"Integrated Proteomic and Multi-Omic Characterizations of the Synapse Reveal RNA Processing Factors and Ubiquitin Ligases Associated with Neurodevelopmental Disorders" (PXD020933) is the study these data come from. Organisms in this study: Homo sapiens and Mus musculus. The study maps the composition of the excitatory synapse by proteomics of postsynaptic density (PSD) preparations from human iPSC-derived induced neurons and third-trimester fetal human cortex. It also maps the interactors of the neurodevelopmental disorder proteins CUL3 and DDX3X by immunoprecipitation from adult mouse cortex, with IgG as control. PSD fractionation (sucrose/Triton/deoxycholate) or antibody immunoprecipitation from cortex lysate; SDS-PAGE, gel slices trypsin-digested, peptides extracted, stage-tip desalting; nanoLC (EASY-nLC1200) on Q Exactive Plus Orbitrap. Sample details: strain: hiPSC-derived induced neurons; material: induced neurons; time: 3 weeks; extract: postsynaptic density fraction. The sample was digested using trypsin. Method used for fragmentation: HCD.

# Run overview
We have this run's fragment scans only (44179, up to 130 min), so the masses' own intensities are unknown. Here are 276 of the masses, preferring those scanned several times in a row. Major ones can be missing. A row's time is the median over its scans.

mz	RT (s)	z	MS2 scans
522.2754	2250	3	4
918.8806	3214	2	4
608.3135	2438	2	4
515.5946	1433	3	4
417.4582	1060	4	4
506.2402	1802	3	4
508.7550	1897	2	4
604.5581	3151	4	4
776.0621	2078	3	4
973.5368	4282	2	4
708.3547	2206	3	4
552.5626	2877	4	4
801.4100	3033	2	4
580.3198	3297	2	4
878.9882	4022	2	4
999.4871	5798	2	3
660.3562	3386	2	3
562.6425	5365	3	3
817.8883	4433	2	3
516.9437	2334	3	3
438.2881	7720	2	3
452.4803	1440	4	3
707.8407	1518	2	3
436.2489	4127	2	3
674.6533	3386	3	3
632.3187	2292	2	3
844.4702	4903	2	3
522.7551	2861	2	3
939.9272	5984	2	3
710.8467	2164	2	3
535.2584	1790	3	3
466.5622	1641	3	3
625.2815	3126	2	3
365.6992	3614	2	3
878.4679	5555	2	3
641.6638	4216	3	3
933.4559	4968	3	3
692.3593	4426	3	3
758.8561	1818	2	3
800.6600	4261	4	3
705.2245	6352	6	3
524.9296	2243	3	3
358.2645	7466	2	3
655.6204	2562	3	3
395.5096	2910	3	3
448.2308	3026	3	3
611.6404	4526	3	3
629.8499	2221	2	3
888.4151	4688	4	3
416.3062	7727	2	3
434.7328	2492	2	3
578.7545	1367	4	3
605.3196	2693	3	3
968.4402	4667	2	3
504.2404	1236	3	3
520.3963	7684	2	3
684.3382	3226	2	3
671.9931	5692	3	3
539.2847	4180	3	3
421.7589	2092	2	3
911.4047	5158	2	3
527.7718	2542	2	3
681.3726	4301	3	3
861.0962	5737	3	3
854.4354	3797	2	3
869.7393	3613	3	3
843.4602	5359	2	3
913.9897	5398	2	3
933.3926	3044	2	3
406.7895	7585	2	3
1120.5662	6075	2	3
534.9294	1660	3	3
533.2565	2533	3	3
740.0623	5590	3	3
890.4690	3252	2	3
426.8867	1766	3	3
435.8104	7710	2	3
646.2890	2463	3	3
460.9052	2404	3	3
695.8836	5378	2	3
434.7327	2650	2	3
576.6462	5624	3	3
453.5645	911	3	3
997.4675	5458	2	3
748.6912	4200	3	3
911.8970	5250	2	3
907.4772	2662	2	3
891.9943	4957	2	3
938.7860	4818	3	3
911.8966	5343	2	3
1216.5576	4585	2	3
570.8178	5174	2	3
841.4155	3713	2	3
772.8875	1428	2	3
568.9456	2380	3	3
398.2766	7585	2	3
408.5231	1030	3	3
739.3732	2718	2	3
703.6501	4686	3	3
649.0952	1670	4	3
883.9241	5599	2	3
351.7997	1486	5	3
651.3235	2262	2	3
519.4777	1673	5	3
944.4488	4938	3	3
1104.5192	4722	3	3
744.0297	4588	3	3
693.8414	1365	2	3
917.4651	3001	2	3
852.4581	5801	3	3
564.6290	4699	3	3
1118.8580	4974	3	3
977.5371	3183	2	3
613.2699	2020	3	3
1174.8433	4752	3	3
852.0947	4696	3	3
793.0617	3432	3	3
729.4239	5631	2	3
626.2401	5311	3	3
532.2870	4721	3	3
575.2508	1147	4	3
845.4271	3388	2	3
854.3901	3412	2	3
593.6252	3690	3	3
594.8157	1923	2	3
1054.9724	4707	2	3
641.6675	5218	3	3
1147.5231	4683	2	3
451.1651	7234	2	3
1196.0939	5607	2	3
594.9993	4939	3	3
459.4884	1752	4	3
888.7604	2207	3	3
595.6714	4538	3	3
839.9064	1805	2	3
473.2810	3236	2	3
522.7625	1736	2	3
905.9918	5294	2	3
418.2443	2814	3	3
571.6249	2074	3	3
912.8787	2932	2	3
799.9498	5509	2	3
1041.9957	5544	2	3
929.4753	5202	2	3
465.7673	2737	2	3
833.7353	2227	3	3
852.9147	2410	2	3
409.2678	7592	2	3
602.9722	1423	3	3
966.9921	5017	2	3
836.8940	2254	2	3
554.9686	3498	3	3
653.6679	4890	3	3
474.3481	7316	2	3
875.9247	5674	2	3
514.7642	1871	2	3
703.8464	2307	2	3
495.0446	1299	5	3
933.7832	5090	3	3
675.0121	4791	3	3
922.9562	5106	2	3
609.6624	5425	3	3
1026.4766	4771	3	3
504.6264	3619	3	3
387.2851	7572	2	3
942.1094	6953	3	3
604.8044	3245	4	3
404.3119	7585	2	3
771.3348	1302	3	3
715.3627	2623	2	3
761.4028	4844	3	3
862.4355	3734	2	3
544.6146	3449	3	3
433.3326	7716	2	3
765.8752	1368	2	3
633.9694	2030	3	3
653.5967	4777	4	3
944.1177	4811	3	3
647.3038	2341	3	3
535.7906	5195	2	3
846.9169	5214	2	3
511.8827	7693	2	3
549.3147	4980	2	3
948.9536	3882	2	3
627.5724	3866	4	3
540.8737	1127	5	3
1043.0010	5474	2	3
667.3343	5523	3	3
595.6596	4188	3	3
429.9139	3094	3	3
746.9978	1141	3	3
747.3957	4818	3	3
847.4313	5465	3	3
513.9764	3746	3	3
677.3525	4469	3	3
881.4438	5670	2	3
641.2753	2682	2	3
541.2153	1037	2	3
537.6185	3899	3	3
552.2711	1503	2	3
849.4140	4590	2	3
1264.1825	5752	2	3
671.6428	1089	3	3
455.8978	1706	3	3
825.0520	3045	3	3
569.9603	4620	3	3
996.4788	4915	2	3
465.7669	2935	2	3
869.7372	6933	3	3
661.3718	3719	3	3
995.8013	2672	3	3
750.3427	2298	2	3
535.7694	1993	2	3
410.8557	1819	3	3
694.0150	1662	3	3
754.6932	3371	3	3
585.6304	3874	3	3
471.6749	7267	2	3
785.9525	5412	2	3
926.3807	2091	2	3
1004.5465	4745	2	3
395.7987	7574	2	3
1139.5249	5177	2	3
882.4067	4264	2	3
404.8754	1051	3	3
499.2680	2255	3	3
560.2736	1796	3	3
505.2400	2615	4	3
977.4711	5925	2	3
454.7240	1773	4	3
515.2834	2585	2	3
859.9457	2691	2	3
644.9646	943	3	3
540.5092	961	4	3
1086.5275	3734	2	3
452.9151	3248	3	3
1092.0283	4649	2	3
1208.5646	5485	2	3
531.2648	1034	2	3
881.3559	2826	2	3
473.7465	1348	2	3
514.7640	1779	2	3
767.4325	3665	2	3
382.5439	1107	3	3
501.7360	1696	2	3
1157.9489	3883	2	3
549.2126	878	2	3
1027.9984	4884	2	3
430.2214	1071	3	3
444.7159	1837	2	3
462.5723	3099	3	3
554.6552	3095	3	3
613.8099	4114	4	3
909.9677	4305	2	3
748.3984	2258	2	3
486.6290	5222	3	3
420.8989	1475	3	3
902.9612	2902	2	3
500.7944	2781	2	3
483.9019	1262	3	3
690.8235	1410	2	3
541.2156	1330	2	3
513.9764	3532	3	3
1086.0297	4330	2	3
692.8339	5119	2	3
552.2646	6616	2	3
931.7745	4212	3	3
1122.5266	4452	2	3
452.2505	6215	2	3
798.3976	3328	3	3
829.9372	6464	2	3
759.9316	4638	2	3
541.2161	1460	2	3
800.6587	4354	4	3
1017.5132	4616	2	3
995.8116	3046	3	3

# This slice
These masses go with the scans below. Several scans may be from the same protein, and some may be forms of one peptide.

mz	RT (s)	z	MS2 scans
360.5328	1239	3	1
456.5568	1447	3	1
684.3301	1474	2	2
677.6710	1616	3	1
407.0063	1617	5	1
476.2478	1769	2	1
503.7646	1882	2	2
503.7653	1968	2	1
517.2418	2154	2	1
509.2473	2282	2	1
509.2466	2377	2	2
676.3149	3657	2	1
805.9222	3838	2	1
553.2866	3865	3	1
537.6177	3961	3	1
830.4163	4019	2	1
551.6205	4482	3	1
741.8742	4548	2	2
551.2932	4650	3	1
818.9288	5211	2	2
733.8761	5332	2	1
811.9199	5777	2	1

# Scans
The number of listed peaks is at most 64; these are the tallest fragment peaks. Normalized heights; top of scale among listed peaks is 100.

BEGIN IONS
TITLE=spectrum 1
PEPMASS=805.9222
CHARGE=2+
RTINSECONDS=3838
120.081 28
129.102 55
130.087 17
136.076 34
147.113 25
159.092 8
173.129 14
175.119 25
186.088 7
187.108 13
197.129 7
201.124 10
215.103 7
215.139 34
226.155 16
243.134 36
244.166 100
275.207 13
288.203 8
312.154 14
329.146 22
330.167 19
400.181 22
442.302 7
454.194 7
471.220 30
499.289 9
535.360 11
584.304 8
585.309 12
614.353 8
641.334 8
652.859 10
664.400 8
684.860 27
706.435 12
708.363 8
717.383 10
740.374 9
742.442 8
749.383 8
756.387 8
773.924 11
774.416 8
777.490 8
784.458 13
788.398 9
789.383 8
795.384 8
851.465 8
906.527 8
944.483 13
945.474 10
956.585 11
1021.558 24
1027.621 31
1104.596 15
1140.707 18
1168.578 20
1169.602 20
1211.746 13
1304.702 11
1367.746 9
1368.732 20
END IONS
Interpretation: IESLM[+15.9949]DEIEFLKK (high, 99%)
From: Peripherin (PRPH, P41219)
Assigned peaks:
147.113	y1
275.207	y2
535.360	y4
664.400	y5
777.490	y6
906.527	y7
1021.558	y8
1168.578	y9
641.334	y10(2+)
1368.732	y11
684.860	y11(2+)
749.383	y12(2+)
243.134	b2
330.167	b3
129.102	y1-H2O
130.087	y1-NH3
1104.596	y9-CH4SO
652.859	y11-CH4SO(2+)
717.383	y12-CH4SO(2+)
740.374	y12-H2O(2+)
312.154	b3-H2O
215.139	a2
773.924	parent-CH4SO(2+)
120.081	imm. F

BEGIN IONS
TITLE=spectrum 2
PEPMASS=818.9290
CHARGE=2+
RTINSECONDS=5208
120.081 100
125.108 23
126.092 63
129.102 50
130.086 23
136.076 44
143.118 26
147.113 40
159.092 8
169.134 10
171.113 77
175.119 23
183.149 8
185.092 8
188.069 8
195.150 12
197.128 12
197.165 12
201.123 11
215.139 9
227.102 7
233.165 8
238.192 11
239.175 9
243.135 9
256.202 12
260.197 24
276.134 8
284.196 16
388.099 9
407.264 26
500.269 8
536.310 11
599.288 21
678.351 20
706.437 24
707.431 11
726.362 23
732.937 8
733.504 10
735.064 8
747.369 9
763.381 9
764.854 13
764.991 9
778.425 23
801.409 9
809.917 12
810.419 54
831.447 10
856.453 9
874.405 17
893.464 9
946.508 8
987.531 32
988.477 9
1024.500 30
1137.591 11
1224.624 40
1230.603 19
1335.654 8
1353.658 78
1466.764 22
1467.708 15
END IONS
Interpretation: [+42.0106]-KIESLMDEIEFLK (fairly high, 90%)
From: Peripherin (PRPH, P41219)
Assigned peaks:
147.113	y1
260.197	y2
407.264	y3
536.310	y4
778.425	y6
893.464	y7
1024.500	y8
1137.591	y9
1224.624	y10
1353.658	y11
1466.764	y12
171.113	b1
284.196	b2
500.269	b4
988.477	b8
1230.603	b10
129.102	y1-H2O
130.086	y1-NH3
1335.654	y11-H2O
143.118	a1
256.202	a2
809.917	parent-H2O(2+)
810.419	parent-NH3(2+)
201.123	int(SL)
215.139	int(IE-CO)
243.135	int(IE)
120.081	imm. F

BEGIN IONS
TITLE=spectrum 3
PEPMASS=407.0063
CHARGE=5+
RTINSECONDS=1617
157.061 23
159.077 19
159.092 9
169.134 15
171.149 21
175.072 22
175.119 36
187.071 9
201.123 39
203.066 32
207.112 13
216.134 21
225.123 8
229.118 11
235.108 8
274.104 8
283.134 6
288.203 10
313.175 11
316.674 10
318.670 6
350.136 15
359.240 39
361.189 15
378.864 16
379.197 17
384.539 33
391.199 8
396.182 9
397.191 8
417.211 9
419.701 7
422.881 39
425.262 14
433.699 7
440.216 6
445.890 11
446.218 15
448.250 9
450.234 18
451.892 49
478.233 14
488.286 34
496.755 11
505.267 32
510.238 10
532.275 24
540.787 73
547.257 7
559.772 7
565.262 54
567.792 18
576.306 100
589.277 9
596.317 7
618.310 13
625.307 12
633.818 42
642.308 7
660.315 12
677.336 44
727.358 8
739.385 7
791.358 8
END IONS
Interpretation: SKYADLSDAANRNHEALR (high, 99%)
From: Peripherin (PRPH, P41219)
Assigned peaks:
175.119	y1
288.203	y2
359.240	y3
488.286	y4
313.175	y5(2+)
739.385	y6
448.250	y7(2+)
505.267	y8(2+)
540.787	y9(2+)
576.306	y10(2+)
384.539	y10(3+)
633.818	y11(2+)
422.881	y11(3+)
677.336	y12(2+)
451.892	y12(3+)
216.134	b2
379.197	b3
450.234	b4
565.262	b5
283.134	b5(2+)
496.755	y8-NH3(2+)
532.275	y9-NH3(2+)
567.792	y10-NH3(2+)
625.307	y11-NH3(2+)
361.189	b3-H2O
159.077	int(AD-CO)
175.072	int(SD-CO)
187.071	int(AD)
201.123	int(LS)
203.066	int(SD)
207.112	int(YA-CO)
229.118	int(DL)
235.108	int(YA)
274.104	int(SDA)
350.136	int(YAD)
478.233	int(KYAD)

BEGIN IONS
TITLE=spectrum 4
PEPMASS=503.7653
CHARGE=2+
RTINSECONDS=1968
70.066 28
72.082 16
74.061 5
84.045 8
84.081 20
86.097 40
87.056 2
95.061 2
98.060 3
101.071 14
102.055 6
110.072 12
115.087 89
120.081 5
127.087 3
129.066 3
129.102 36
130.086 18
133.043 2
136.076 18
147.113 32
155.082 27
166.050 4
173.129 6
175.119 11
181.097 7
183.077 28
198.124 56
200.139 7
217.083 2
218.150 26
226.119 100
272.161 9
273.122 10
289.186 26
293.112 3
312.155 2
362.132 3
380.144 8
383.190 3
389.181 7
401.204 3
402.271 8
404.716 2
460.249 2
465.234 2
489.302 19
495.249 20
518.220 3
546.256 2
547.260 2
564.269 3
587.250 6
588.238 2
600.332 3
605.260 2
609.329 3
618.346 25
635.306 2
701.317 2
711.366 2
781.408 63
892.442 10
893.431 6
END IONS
Interpretation: [+26.0157]-AQYESLAAK (low, 45%); [+26.0157]-AQYESIAAK (low, 45%)
These differ only by I and L, which have the same mass.
From: Peripherin (PRPH, P41219) (or a close relative)
Assigned peaks under the best match:
147.113	y1
218.150	y2
289.186	y3
402.271	y4
489.302	y5
618.346	y6
781.408	y7
98.060	b1
226.119	b2
389.181	b3
518.220	b4
605.260	b5
129.102	y1-H2O
130.086	y1-NH3
200.139	y2-H2O
272.161	y3-NH3
600.332	y6-H2O
892.442	y8-NH3
587.250	b5-H2O
701.317	b6-NH3
70.066	a1
198.124	a2
495.249	parent-NH3(2+)
217.083	int(ES)
293.112	int(YE)
362.132	int(YES-H2O)
380.144	int(YES)
401.204	int(ESLA)
84.045	imm. E-H2O
84.081	imm. K-NH3
86.097	imm. L/I
101.071	imm. Q
102.055	imm. E
136.076	imm. Y

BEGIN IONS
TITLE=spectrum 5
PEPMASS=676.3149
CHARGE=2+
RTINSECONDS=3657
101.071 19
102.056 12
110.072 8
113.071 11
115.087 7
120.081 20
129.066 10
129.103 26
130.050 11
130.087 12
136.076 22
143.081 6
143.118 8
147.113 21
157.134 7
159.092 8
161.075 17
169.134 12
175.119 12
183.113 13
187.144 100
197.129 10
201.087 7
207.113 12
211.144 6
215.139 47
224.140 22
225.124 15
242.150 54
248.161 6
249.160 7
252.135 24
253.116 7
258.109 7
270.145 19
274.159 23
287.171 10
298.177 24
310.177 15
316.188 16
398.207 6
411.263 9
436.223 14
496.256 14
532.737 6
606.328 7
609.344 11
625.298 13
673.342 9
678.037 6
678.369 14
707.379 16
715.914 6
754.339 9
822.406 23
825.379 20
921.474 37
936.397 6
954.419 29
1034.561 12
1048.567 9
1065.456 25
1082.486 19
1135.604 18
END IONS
Interpretation: [+42.0106]-NLQEAEEWYK (medium, 75%)
From: Peripherin (PRPH, P41219) (or a close relative), if the peptide is right
Assigned peaks:
147.113	y1
310.177	y2
496.256	y3
625.298	y4
754.339	y5
825.379	y6
954.419	y7
1082.486	y8
270.145	b2
398.207	b3
129.103	y1-H2O
130.087	y1-NH3
1065.456	y8-NH3
532.737	y8-H2O(2+)
252.135	b2-H2O
253.116	b2-NH3
129.066	a1
242.150	a2
101.071	imm. Q
102.056	imm. E
136.076	imm. Y
159.092	imm. W

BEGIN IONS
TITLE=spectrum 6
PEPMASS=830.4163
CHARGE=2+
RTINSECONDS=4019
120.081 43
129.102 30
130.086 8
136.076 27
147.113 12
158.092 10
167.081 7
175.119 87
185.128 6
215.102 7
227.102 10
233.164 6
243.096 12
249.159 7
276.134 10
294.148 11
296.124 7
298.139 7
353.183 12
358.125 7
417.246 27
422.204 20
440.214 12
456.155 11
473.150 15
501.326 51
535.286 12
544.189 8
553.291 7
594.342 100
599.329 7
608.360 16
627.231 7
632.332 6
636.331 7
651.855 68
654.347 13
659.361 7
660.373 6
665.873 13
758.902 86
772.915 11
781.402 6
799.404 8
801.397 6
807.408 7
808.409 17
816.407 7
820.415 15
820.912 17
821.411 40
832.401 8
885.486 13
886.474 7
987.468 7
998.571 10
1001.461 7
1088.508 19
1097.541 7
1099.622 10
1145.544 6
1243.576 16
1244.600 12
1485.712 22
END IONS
Interpretation: [+27.9949]-DVDDATLSRLELER (medium, 75%)
From: Peripherin (PRPH, P41219), if the peptide is right
Assigned peaks:
175.119	y1
417.246	y3
594.342	y10(2+)
651.855	y11(2+)
758.902	y13(2+)
243.096	b2
358.125	b3
473.150	b4
544.189	b5
1001.461	b9
1243.576	b11
1485.712	b13
158.092	y1-NH3
885.486	y7-NH3
998.571	y8-NH3
1099.622	y9-NH3
627.231	b6-H2O
215.102	a2
821.411	parent-H2O(2+)

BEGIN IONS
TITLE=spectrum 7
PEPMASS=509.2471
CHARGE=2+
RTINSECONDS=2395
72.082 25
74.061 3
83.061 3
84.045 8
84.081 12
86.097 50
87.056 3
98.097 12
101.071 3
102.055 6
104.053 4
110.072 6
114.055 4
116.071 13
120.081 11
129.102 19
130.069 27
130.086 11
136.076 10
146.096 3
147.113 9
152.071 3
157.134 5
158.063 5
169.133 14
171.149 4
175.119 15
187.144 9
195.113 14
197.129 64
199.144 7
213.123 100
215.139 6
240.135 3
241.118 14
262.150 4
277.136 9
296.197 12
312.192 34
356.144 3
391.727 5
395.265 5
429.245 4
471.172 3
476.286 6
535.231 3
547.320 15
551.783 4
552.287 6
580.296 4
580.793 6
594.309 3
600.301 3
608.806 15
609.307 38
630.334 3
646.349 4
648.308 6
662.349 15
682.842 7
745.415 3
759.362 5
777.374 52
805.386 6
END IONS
Interpretation: [+26.0157]-DVDDATLSR (medium, 65%)
From: Peripherin (PRPH, P41219), if the peptide is right
Assigned peaks:
175.119	y1
262.150	y2
476.286	y4
547.320	y5
662.349	y6
777.374	y7
241.118	b2
356.144	b3
471.172	b4
759.362	y7-H2O
114.055	a1
213.123	a2
72.082	imm. V
74.061	imm. T
86.097	imm. L/I

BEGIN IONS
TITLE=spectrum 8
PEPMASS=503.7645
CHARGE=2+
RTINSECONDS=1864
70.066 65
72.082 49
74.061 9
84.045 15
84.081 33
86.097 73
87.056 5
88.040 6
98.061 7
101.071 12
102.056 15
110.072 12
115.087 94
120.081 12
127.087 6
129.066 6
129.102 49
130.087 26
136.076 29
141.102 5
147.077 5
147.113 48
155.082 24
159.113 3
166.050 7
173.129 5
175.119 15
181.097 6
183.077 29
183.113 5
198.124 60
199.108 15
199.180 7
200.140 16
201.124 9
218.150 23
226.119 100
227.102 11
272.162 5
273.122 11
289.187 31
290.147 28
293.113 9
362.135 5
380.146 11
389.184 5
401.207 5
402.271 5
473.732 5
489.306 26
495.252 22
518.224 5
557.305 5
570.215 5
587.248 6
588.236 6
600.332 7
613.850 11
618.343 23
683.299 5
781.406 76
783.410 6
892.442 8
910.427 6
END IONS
Interpretation: [+26.0157]-AQYESLAAK (low, 45%); [+26.0157]-AQYESIAAK (low, 45%)
These differ only by I and L, which have the same mass.
From: Peripherin (PRPH, P41219) (or a close relative)
Assigned peaks under the best match:
147.113	y1
218.150	y2
289.187	y3
402.271	y4
489.306	y5
618.343	y6
781.406	y7
98.061	b1
226.119	b2
389.184	b3
518.224	b4
129.102	y1-H2O
130.087	y1-NH3
200.140	y2-H2O
201.124	y2-NH3
272.162	y3-NH3
600.332	y6-H2O
892.442	y8-NH3
587.248	b5-H2O
588.236	b5-NH3
70.066	a1
198.124	a2
495.252	parent-NH3(2+)
293.113	int(YE)
362.135	int(YES-H2O)
380.146	int(YES)
401.207	int(ESLA)
84.045	imm. E-H2O
84.081	imm. K-NH3
86.097	imm. L/I
101.071	imm. Q
102.056	imm. E
136.076	imm. Y

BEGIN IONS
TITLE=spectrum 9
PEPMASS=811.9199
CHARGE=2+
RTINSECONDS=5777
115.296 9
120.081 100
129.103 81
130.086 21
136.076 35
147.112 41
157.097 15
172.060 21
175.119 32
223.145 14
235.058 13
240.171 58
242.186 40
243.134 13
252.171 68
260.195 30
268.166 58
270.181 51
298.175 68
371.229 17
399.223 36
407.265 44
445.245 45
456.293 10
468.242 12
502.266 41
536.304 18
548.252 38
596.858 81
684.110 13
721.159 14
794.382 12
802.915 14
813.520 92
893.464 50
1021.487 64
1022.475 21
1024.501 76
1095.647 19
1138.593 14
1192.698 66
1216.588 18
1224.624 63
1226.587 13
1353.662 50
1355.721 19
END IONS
Against scan 2, this peptide measures about 14.02 Da lighter. Shared peaks include that scan's y1, y2, y3, y4, y7, y8, y10 and y11. Moved by the same mass: scan 2's b1 to 157.097, b2 to 270.181, b10 to 1216.588.
Interpretation: [+27.9949]-KIESLMDEIEFLK (medium, 75%); K[+27.9949]IESLMDEIEFLK (very low, 15%)
Localization is not certain.
From: Peripherin (PRPH, P41219)
Assigned peaks under the best match:
147.112	y1
260.195	y2
407.265	y3
536.304	y4
893.464	y7
1024.501	y8
1224.624	y10
1353.662	y11
157.097	b1
270.181	b2
399.223	b3
1216.588	b10
130.086	y1-NH3
252.171	b2-H2O
468.242	b4-H2O
129.103	a1
242.186	a2
371.229	a3
802.915	parent-H2O(2+)
243.134	int(IE)
120.081	imm. F

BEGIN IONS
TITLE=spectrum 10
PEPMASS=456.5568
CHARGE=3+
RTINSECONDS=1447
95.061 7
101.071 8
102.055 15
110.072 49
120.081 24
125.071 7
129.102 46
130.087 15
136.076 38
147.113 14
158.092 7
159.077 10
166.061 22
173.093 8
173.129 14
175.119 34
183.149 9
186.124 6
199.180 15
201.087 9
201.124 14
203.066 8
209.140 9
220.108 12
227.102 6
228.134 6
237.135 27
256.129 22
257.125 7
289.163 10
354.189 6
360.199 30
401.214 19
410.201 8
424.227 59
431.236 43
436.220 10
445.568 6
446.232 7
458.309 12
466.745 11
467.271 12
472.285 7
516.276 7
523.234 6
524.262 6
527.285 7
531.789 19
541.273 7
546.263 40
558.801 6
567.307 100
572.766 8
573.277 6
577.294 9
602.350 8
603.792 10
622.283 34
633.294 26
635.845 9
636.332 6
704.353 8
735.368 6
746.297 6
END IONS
Interpretation: SK[+57.0215]YADLSDAANR (low, 55%); [+57.0215]-SKYADLSDAANR (very low, 15%)
Localization is not certain.
From: Peripherin (PRPH, P41219), if the peptide is right
Assigned peaks under the best match:
175.119	y1
289.163	y2
360.199	y3
431.236	y4
546.263	y5
633.294	y6
436.220	b3
622.283	b5
735.368	b6
158.092	y1-NH3
256.129	b2-NH3
257.125	int(AAN)
136.076	imm. Y

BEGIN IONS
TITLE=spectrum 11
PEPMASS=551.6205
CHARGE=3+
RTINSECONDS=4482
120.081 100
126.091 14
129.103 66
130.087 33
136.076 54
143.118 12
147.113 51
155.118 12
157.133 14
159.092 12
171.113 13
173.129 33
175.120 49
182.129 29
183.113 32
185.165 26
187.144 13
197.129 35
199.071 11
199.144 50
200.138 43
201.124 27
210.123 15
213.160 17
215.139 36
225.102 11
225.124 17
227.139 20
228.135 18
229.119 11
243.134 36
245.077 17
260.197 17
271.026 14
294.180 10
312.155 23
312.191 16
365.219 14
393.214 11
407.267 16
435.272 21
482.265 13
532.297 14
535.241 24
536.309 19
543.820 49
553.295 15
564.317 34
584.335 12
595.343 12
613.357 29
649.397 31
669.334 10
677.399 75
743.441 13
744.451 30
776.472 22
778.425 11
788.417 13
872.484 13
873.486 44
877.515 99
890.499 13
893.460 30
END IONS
Against scan 2, this peptide measures about 16.00 Da heavier. Recurring here: that scan's b1, y1, y2, y3, y4, y6 and y7.
Interpretation: [+42.0106]-KIESLM[+15.9949]DEIEFLK (fairly high, 90%)
From: Peripherin (PRPH, P41219)
Assigned peaks:
147.113	y1
260.197	y2
407.267	y3
536.309	y4
649.397	y5
778.425	y6
893.460	y7
171.113	b1
613.357	b5
129.103	y1-H2O
130.087	y1-NH3
482.265	b4-H2O
595.343	b5-H2O
143.118	a1
120.081	imm. F

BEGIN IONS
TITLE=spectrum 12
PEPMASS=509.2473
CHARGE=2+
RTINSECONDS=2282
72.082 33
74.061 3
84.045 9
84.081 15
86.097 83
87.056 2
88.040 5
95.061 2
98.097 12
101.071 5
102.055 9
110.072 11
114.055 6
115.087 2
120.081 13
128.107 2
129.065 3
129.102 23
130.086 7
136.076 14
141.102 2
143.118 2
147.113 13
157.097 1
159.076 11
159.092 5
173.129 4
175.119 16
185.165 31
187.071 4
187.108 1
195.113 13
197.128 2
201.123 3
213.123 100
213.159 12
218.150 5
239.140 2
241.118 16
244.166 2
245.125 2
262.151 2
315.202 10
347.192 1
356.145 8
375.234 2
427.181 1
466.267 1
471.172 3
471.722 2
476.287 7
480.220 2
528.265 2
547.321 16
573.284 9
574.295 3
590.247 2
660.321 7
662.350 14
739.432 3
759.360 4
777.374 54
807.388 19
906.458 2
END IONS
Interpretation: [+26.0157]-DVDDATLSR (medium, 75%)
From: Peripherin (PRPH, P41219), if the peptide is right
Assigned peaks:
175.119	y1
262.151	y2
375.234	y3
476.287	y4
547.321	y5
662.350	y6
777.374	y7
241.118	b2
356.145	b3
471.172	b4
245.125	y2-NH3
759.360	y7-H2O
114.055	a1
213.123	a2
159.076	int(DA-CO)
173.129	int(LS-CO)
187.071	int(DA)
201.123	int(LS)
72.082	imm. V
74.061	imm. T
86.097	imm. L/I
88.040	imm. D

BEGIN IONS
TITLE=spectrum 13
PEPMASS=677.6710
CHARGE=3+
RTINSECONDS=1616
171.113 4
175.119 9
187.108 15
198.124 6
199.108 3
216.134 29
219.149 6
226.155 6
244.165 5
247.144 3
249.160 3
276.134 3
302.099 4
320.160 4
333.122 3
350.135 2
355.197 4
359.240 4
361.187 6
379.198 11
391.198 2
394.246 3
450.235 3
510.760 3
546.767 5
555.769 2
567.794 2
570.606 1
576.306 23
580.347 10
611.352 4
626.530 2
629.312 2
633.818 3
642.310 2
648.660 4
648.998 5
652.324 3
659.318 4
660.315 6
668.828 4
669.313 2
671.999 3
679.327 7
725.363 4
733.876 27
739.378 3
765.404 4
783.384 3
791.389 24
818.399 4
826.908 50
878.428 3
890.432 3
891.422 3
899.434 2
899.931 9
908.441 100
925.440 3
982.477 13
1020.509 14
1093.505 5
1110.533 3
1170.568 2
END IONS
Same neutral mass as scan 3, at another charge and at about the same time. The peaks in common include scan 3's b2, b3, b4, y1, y3, y6, y10(2+) and y11(2+).
Interpretation: SKYADLSDAANRNHEALR (high, 99%)
From: Peripherin (PRPH, P41219)
Assigned peaks:
175.119	y1
359.240	y3
739.378	y6
576.306	y10(2+)
633.818	y11(2+)
733.876	y13(2+)
791.389	y14(2+)
826.908	y15(2+)
908.441	y16(2+)
648.660	y17(3+)
216.134	b2
379.198	b3
450.235	b4
567.794	y10-NH3(2+)
668.828	y12-NH3(2+)
725.363	y13-NH3(2+)
818.399	y15-NH3(2+)
899.434	y16-H2O(2+)
899.931	y16-NH3(2+)
198.124	b2-H2O
199.108	b2-NH3
361.187	b3-H2O
671.999	parent-NH3(3+)
350.135	int(YAD)
648.998	y17(3+) 13C

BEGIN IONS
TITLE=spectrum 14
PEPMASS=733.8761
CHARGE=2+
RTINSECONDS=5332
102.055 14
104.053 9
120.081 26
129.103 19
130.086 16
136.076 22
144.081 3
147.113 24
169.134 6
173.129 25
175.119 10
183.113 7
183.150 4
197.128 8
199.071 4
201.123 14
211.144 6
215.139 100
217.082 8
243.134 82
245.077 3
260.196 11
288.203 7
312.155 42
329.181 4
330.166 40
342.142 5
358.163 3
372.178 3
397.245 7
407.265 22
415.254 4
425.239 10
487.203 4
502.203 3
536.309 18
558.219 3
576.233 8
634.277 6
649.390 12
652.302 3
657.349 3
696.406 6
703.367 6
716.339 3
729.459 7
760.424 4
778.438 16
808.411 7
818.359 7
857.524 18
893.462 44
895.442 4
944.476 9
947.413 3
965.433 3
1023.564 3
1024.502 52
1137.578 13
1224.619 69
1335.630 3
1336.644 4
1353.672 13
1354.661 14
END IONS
Against scan 1, the neutral mass is about 144.09 Da lighter. The peaks in common include scan 1's b2, b3 and y1. Shifted by that mass: scan 1's y9 to 1024.502 (y8 here), y11 to 1224.619 (y10 here).
Interpretation: IESLMDEIEFLK (high, 99%)
From: Peripherin (PRPH, P41219)
Assigned peaks:
147.113	y1
260.196	y2
407.265	y3
536.309	y4
649.390	y5
778.438	y6
893.462	y7
1024.502	y8
1137.578	y9
1224.619	y10
1353.672	y11
243.134	b2
330.166	b3
818.359	b7
129.103	y1-H2O
130.086	y1-NH3
760.424	y6-H2O
1336.644	y11-NH3
312.155	b3-H2O
425.239	b4-H2O
215.139	a2
173.129	int(SL-CO)
183.113	int(SL-H2O)
199.071	int(ES-H2O)
201.123	int(SL)
217.082	int(ES)
245.077	int(DE)
358.163	int(DEI)
372.178	int(EIE)
487.203	int(DEIE)
102.055	imm. E
104.053	imm. M
120.081	imm. F

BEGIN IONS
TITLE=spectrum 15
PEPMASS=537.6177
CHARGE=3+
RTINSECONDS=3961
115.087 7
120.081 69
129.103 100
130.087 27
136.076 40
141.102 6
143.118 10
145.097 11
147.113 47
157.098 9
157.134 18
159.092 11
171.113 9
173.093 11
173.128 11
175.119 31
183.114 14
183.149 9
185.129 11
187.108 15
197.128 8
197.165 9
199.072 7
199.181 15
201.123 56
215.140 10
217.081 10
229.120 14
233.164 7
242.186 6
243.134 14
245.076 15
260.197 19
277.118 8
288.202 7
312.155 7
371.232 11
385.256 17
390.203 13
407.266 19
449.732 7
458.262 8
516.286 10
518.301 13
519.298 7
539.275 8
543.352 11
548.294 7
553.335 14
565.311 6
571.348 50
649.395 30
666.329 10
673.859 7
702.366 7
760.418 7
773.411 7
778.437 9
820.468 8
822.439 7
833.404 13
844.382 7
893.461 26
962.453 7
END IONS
Against scan 11, this peptide measures about 42.01 Da lighter. Recurring here: scan 11's y1, y2, y3, y5, y6 and y7. Shifted by that mass: scan 11's b5 to 571.348.
Interpretation: KIESLM[+15.9949]DEIEFLK (high, 99%)
From: Peripherin (PRPH, P41219)
Assigned peaks:
147.113	y1
260.197	y2
407.266	y3
649.395	y5
778.437	y6
893.461	y7
242.186	b2
371.232	b3
458.262	b4
571.348	b5
833.404	b7
962.453	b8
129.103	y1-H2O
130.087	y1-NH3
518.301	y4-H2O
760.418	y6-H2O
553.335	b5-H2O
543.352	a5
516.286	parent-CH4SO(3+)
390.203	int(IEF)
120.081	imm. F

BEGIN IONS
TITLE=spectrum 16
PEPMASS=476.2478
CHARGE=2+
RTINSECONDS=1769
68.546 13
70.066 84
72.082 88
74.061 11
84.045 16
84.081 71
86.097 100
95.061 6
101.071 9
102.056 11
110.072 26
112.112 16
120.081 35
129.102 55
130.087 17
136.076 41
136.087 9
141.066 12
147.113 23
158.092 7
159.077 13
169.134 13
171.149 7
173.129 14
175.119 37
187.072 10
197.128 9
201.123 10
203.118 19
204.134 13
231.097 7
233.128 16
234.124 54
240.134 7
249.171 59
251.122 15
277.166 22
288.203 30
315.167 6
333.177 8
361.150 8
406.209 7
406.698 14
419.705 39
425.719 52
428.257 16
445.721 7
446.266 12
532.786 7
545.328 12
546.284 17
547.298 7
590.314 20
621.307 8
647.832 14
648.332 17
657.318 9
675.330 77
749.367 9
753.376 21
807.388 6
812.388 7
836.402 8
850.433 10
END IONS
Interpretation: [+26.0157]-LHEEELR (low, 45%); [+26.0157]-IHEEEIR (low, 45%)
These differ only by I and L, which have the same mass.
From: Peripherin (PRPH, P41219) (or a close relative)
Assigned peaks under the best match:
175.119	y1
288.203	y2
546.284	y4
675.330	y5
812.388	y6
406.698	y6(2+)
277.166	b2
406.209	b3
158.092	y1-NH3
657.318	y5-H2O
112.112	a1
249.171	a2
84.045	imm. E-H2O
86.097	imm. L/I
102.056	imm. E
110.072	imm. H

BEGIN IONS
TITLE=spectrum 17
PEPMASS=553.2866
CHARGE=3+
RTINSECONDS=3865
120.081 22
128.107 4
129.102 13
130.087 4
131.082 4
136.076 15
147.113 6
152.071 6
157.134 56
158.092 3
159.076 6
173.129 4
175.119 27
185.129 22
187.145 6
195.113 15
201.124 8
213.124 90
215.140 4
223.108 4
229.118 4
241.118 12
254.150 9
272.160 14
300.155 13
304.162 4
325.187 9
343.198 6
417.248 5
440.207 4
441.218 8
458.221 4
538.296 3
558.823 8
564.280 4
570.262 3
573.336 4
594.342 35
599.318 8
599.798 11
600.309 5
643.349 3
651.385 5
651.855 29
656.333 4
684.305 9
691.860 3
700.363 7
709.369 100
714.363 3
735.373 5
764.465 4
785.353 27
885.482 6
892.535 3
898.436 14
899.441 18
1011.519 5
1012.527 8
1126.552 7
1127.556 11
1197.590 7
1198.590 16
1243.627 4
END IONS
Interpretation: [+26.0157]-DVDDATLSRLELER (low, 60%)
From: Peripherin (PRPH, P41219), if the peptide is right
Assigned peaks:
175.119	y1
304.162	y2
417.248	y3
558.823	y9(2+)
594.342	y10(2+)
651.855	y11(2+)
709.369	y12(2+)
241.118	b2
158.092	y1-NH3
885.482	y7-NH3
700.363	y12-H2O(2+)
223.108	b2-H2O
213.124	a2
173.129	int(LS-CO)
187.145	int(TL-CO)
201.124	int(LS)
215.140	int(TL)

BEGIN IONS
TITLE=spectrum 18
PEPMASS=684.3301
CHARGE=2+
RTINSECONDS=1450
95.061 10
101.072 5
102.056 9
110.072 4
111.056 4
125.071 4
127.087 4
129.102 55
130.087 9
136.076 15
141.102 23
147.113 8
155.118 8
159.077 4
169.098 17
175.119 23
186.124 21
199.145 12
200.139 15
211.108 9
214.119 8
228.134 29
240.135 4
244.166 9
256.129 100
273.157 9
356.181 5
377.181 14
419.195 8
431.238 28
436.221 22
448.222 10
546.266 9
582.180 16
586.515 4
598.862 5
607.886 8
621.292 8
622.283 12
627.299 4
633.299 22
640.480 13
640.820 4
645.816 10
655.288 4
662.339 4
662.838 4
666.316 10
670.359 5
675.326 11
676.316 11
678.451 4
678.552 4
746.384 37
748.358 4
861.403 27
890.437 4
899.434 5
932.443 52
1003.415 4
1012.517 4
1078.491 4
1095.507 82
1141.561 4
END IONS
Interpretation: SK[+57.0215]YADLSDAANR (medium, 70%)
From: Peripherin (PRPH, P41219), if the peptide is right
Assigned peaks:
175.119	y1
431.238	y4
546.266	y5
633.299	y6
746.384	y7
861.403	y8
932.443	y9
1095.507	y10
640.820	y11(2+)
273.157	b2
436.221	b3
622.283	b5
1078.491	y10-NH3
256.129	b2-NH3
419.195	b3-NH3
675.326	parent-H2O(2+)
136.076	imm. Y

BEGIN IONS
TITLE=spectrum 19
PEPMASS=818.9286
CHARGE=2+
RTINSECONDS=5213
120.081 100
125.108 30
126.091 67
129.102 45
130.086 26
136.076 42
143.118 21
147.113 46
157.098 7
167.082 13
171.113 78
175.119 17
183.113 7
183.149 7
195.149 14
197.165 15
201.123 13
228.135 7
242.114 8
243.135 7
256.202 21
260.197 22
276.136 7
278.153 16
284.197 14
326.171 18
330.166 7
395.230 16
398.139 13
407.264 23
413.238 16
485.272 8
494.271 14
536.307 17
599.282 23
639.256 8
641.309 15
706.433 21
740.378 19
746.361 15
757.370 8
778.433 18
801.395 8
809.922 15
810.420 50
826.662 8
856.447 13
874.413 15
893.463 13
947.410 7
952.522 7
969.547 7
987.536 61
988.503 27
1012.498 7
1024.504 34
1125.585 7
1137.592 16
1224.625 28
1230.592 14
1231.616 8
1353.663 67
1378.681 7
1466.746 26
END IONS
Same precursor as scan 2 and at about the same time. The peaks in common include that scan's y4, y6, y7, y8, y9, y10, y11 and y12.
Interpretation: [+42.0106]-KIESLMDEIEFLK (fairly high, 90%)
From: Peripherin (PRPH, P41219)
Assigned peaks:
147.113	y1
260.197	y2
407.264	y3
536.307	y4
778.433	y6
893.463	y7
1024.504	y8
1137.592	y9
1224.625	y10
1353.663	y11
1466.746	y12
171.113	b1
284.197	b2
413.238	b3
1230.592	b10
129.102	y1-H2O
130.086	y1-NH3
395.230	b3-H2O
143.118	a1
256.202	a2
809.922	parent-H2O(2+)
810.420	parent-NH3(2+)
183.113	int(SL-H2O)
201.123	int(SL)
243.135	int(IE)
330.166	int(IES)
120.081	imm. F

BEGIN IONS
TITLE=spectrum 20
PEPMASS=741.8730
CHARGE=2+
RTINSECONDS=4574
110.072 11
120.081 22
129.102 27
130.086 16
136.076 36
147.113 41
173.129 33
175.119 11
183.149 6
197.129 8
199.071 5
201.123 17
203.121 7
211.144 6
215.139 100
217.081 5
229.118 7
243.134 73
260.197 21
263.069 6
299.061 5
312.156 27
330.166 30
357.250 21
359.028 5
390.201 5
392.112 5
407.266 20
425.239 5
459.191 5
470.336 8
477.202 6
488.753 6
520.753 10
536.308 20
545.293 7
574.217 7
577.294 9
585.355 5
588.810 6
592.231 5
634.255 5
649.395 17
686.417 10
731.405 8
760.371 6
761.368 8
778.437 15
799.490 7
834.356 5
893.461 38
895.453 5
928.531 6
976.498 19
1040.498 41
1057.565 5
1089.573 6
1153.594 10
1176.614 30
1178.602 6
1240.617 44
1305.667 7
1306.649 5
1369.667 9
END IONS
Against scan 14, the neutral mass is about 15.99 Da heavier. Recurring here: scan 14's b3, y1, y2, y3, y4, y5, y6 and y7. Moved by the same mass: that scan's b7 to 834.356, y8 to 1040.498, y10 to 1240.617, y11 to 1369.667.
Interpretation: IESLM[+15.9949]DEIEFLK (high, 99%)
From: Peripherin (PRPH, P41219)
Assigned peaks:
147.113	y1
260.197	y2
407.266	y3
536.308	y4
649.395	y5
778.437	y6
893.461	y7
1040.498	y8
520.753	y8(2+)
577.294	y9(2+)
1240.617	y10
1369.667	y11
243.134	b2
330.166	b3
834.356	b7
129.102	y1-H2O
130.086	y1-NH3
976.498	y8-CH4SO
488.753	y8-CH4SO(2+)
545.293	y9-CH4SO(2+)
1176.614	y10-CH4SO
1305.667	y11-CH4SO
312.156	b3-H2O
425.239	b4-H2O
215.139	a2
173.129	int(SL-CO)
199.071	int(ES-H2O)
201.123	int(SL)
217.081	int(ES)
263.069	int(M[+15.9949]D)
390.201	int(IEF)
392.112	int(M[+15.9949]DE)
477.202	int(ESLM[+15.9949])
120.081	imm. F

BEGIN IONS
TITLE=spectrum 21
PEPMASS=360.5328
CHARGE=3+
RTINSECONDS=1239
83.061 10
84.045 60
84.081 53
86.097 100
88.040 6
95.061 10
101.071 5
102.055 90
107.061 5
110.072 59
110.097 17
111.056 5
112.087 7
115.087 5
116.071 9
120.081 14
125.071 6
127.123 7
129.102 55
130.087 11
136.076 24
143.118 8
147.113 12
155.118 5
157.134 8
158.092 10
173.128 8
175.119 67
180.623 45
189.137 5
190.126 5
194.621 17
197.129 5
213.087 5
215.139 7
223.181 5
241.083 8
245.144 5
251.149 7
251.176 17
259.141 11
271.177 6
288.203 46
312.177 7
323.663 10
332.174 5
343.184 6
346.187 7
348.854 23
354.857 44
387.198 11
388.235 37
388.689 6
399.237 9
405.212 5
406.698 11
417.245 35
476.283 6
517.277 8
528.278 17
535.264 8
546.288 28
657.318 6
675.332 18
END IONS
Interpretation: [+26.0157]-KLHEEELR (medium, 75%)
From: Peripherin (PRPH, P41219), if the peptide is right
Assigned peaks:
175.119	y1
288.203	y2
417.245	y3
546.288	y4
675.332	y5
406.698	y6(2+)
155.118	b1
332.174	b5(2+)
158.092	y1-NH3
271.177	y2-NH3
399.237	y3-H2O
528.278	y4-H2O
657.318	y5-H2O
251.176	b2-NH3
388.235	b3-NH3
194.621	b3-NH3(2+)
517.277	b4-NH3
259.141	b4-NH3(2+)
323.663	b5-NH3(2+)
127.123	a1
354.857	parent-NH3(3+)
251.149	int(LH)
84.045	imm. E-H2O
84.081	imm. K-NH3
86.097	imm. L/I
102.055	imm. E
110.072	imm. H
112.087	imm. R-NH3

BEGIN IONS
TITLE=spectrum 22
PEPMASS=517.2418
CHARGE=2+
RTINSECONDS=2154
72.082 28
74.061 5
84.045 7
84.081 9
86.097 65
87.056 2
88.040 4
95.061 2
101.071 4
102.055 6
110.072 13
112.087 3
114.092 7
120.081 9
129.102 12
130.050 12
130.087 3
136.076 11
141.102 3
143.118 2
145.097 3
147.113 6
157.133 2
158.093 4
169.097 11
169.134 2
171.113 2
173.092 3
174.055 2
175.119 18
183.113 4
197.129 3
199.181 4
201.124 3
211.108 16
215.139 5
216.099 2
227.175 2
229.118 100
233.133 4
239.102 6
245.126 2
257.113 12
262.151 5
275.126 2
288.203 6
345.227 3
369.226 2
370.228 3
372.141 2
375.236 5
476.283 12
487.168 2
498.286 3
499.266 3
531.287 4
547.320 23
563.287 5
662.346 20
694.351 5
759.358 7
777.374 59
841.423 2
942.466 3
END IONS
Interpretation: [+42.0106]-DVDDATLSR (medium, 65%)
From: Peripherin (PRPH, P41219), if the peptide is right
Assigned peaks:
175.119	y1
262.151	y2
375.236	y3
476.283	y4
547.320	y5
662.346	y6
777.374	y7
257.113	b2
372.141	b3
487.168	b4
158.093	y1-NH3
245.126	y2-NH3
759.358	y7-H2O
239.102	b2-H2O
130.050	a1
229.118	a2
145.097	int(AT-CO)
173.092	int(AT)
183.113	int(LS-H2O)
197.129	int(TL-H2O)
201.124	int(LS)
215.139	int(TL)
72.082	imm. V
74.061	imm. T
86.097	imm. L/I
88.040	imm. D
112.087	imm. R-NH3

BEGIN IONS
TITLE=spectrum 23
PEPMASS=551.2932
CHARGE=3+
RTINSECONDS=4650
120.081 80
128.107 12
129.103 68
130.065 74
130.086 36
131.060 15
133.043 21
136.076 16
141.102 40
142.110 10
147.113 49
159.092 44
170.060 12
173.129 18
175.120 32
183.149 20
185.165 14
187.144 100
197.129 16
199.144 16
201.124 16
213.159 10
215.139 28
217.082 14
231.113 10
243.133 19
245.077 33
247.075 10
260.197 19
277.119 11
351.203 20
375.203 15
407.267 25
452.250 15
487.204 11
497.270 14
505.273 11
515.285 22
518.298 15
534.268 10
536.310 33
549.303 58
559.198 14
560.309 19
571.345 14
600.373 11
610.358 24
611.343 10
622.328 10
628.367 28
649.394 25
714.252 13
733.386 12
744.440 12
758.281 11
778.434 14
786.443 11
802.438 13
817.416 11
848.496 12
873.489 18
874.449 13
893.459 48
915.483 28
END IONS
Interpretation: [+57.0215]-KIESLMDEIEFLK (very low, 30%); K[+57.0215]IESLMDEIEFLK (very low, 25%); KIE[+57.0215]SLMDEIEFLK (very low, 20%)
Localization is not certain.
From: Peripherin (PRPH, P41219), if the peptide is right
Assigned peaks under the best match:
147.113	y1
260.197	y2
407.267	y3
536.310	y4
649.394	y5
778.434	y6
893.459	y7
515.285	b4
628.367	b5
129.103	y1-H2O
130.086	y1-NH3
518.298	y4-H2O
141.102	b2-H2O(2+)
497.270	b4-H2O
610.358	b5-H2O
611.343	b5-NH3
600.373	a5
487.204	int(DEIE)
120.081	imm. F

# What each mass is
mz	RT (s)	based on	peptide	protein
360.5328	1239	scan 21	[+26.0157]-KLHEEELR (uncertain)	PRPH, if the peptide is right
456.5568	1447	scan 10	SK[+57.0215]YADLSDAANR (uncertain)	PRPH, if the peptide is right
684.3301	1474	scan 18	SK[+57.0215]YADLSDAANR (uncertain)	PRPH, if the peptide is right
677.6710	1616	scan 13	SKYADLSDAANRNHEALR	PRPH
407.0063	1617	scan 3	SKYADLSDAANRNHEALR	PRPH
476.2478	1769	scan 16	[+26.0157]-LHEEELR (I or L uncertain)	PRPH (or a close relative)
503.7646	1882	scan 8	[+26.0157]-AQYESLAAK (I or L uncertain)	PRPH (or a close relative)
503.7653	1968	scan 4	[+26.0157]-AQYESLAAK (I or L uncertain)	PRPH (or a close relative)
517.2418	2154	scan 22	[+42.0106]-DVDDATLSR (uncertain)	PRPH, if the peptide is right
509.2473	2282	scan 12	[+26.0157]-DVDDATLSR (uncertain)	PRPH, if the peptide is right
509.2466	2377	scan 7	[+26.0157]-DVDDATLSR (uncertain)	PRPH, if the peptide is right
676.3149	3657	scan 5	[+42.0106]-NLQEAEEWYK (uncertain)	PRPH (or a close relative), if the peptide is right
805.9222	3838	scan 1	IESLM[+15.9949]DEIEFLKK	PRPH
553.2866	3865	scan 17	[+26.0157]-DVDDATLSRLELER (uncertain)	PRPH, if the peptide is right
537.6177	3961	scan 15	KIESLM[+15.9949]DEIEFLK	PRPH
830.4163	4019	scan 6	[+27.9949]-DVDDATLSRLELER (uncertain)	PRPH, if the peptide is right
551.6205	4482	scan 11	[+42.0106]-KIESLM[+15.9949]DEIEFLK	PRPH
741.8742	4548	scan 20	IESLM[+15.9949]DEIEFLK	PRPH
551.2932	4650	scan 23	[+57.0215]-KIESLMDEIEFLK (only a guess)	PRPH, if the peptide is right
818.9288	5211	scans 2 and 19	[+42.0106]-KIESLMDEIEFLK	PRPH
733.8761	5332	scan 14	IESLMDEIEFLK	PRPH
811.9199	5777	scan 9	[+27.9949]-KIESLMDEIEFLK (site uncertain)	PRPH

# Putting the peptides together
- Scans 1, 2, 3, 4, 8, 9, 11, 13, 14, 15, 16, 19 and 20: 6 peptides of Peripherin (PRPH, P41219). These scans cover residues 217-237, 270-278 and 289-306 of its 470 residues. 2 of the peptides could also come from a close relative. Scans 5, 6, 7, 10, 12, 17, 18, 21, 22 and 23 may belong here too.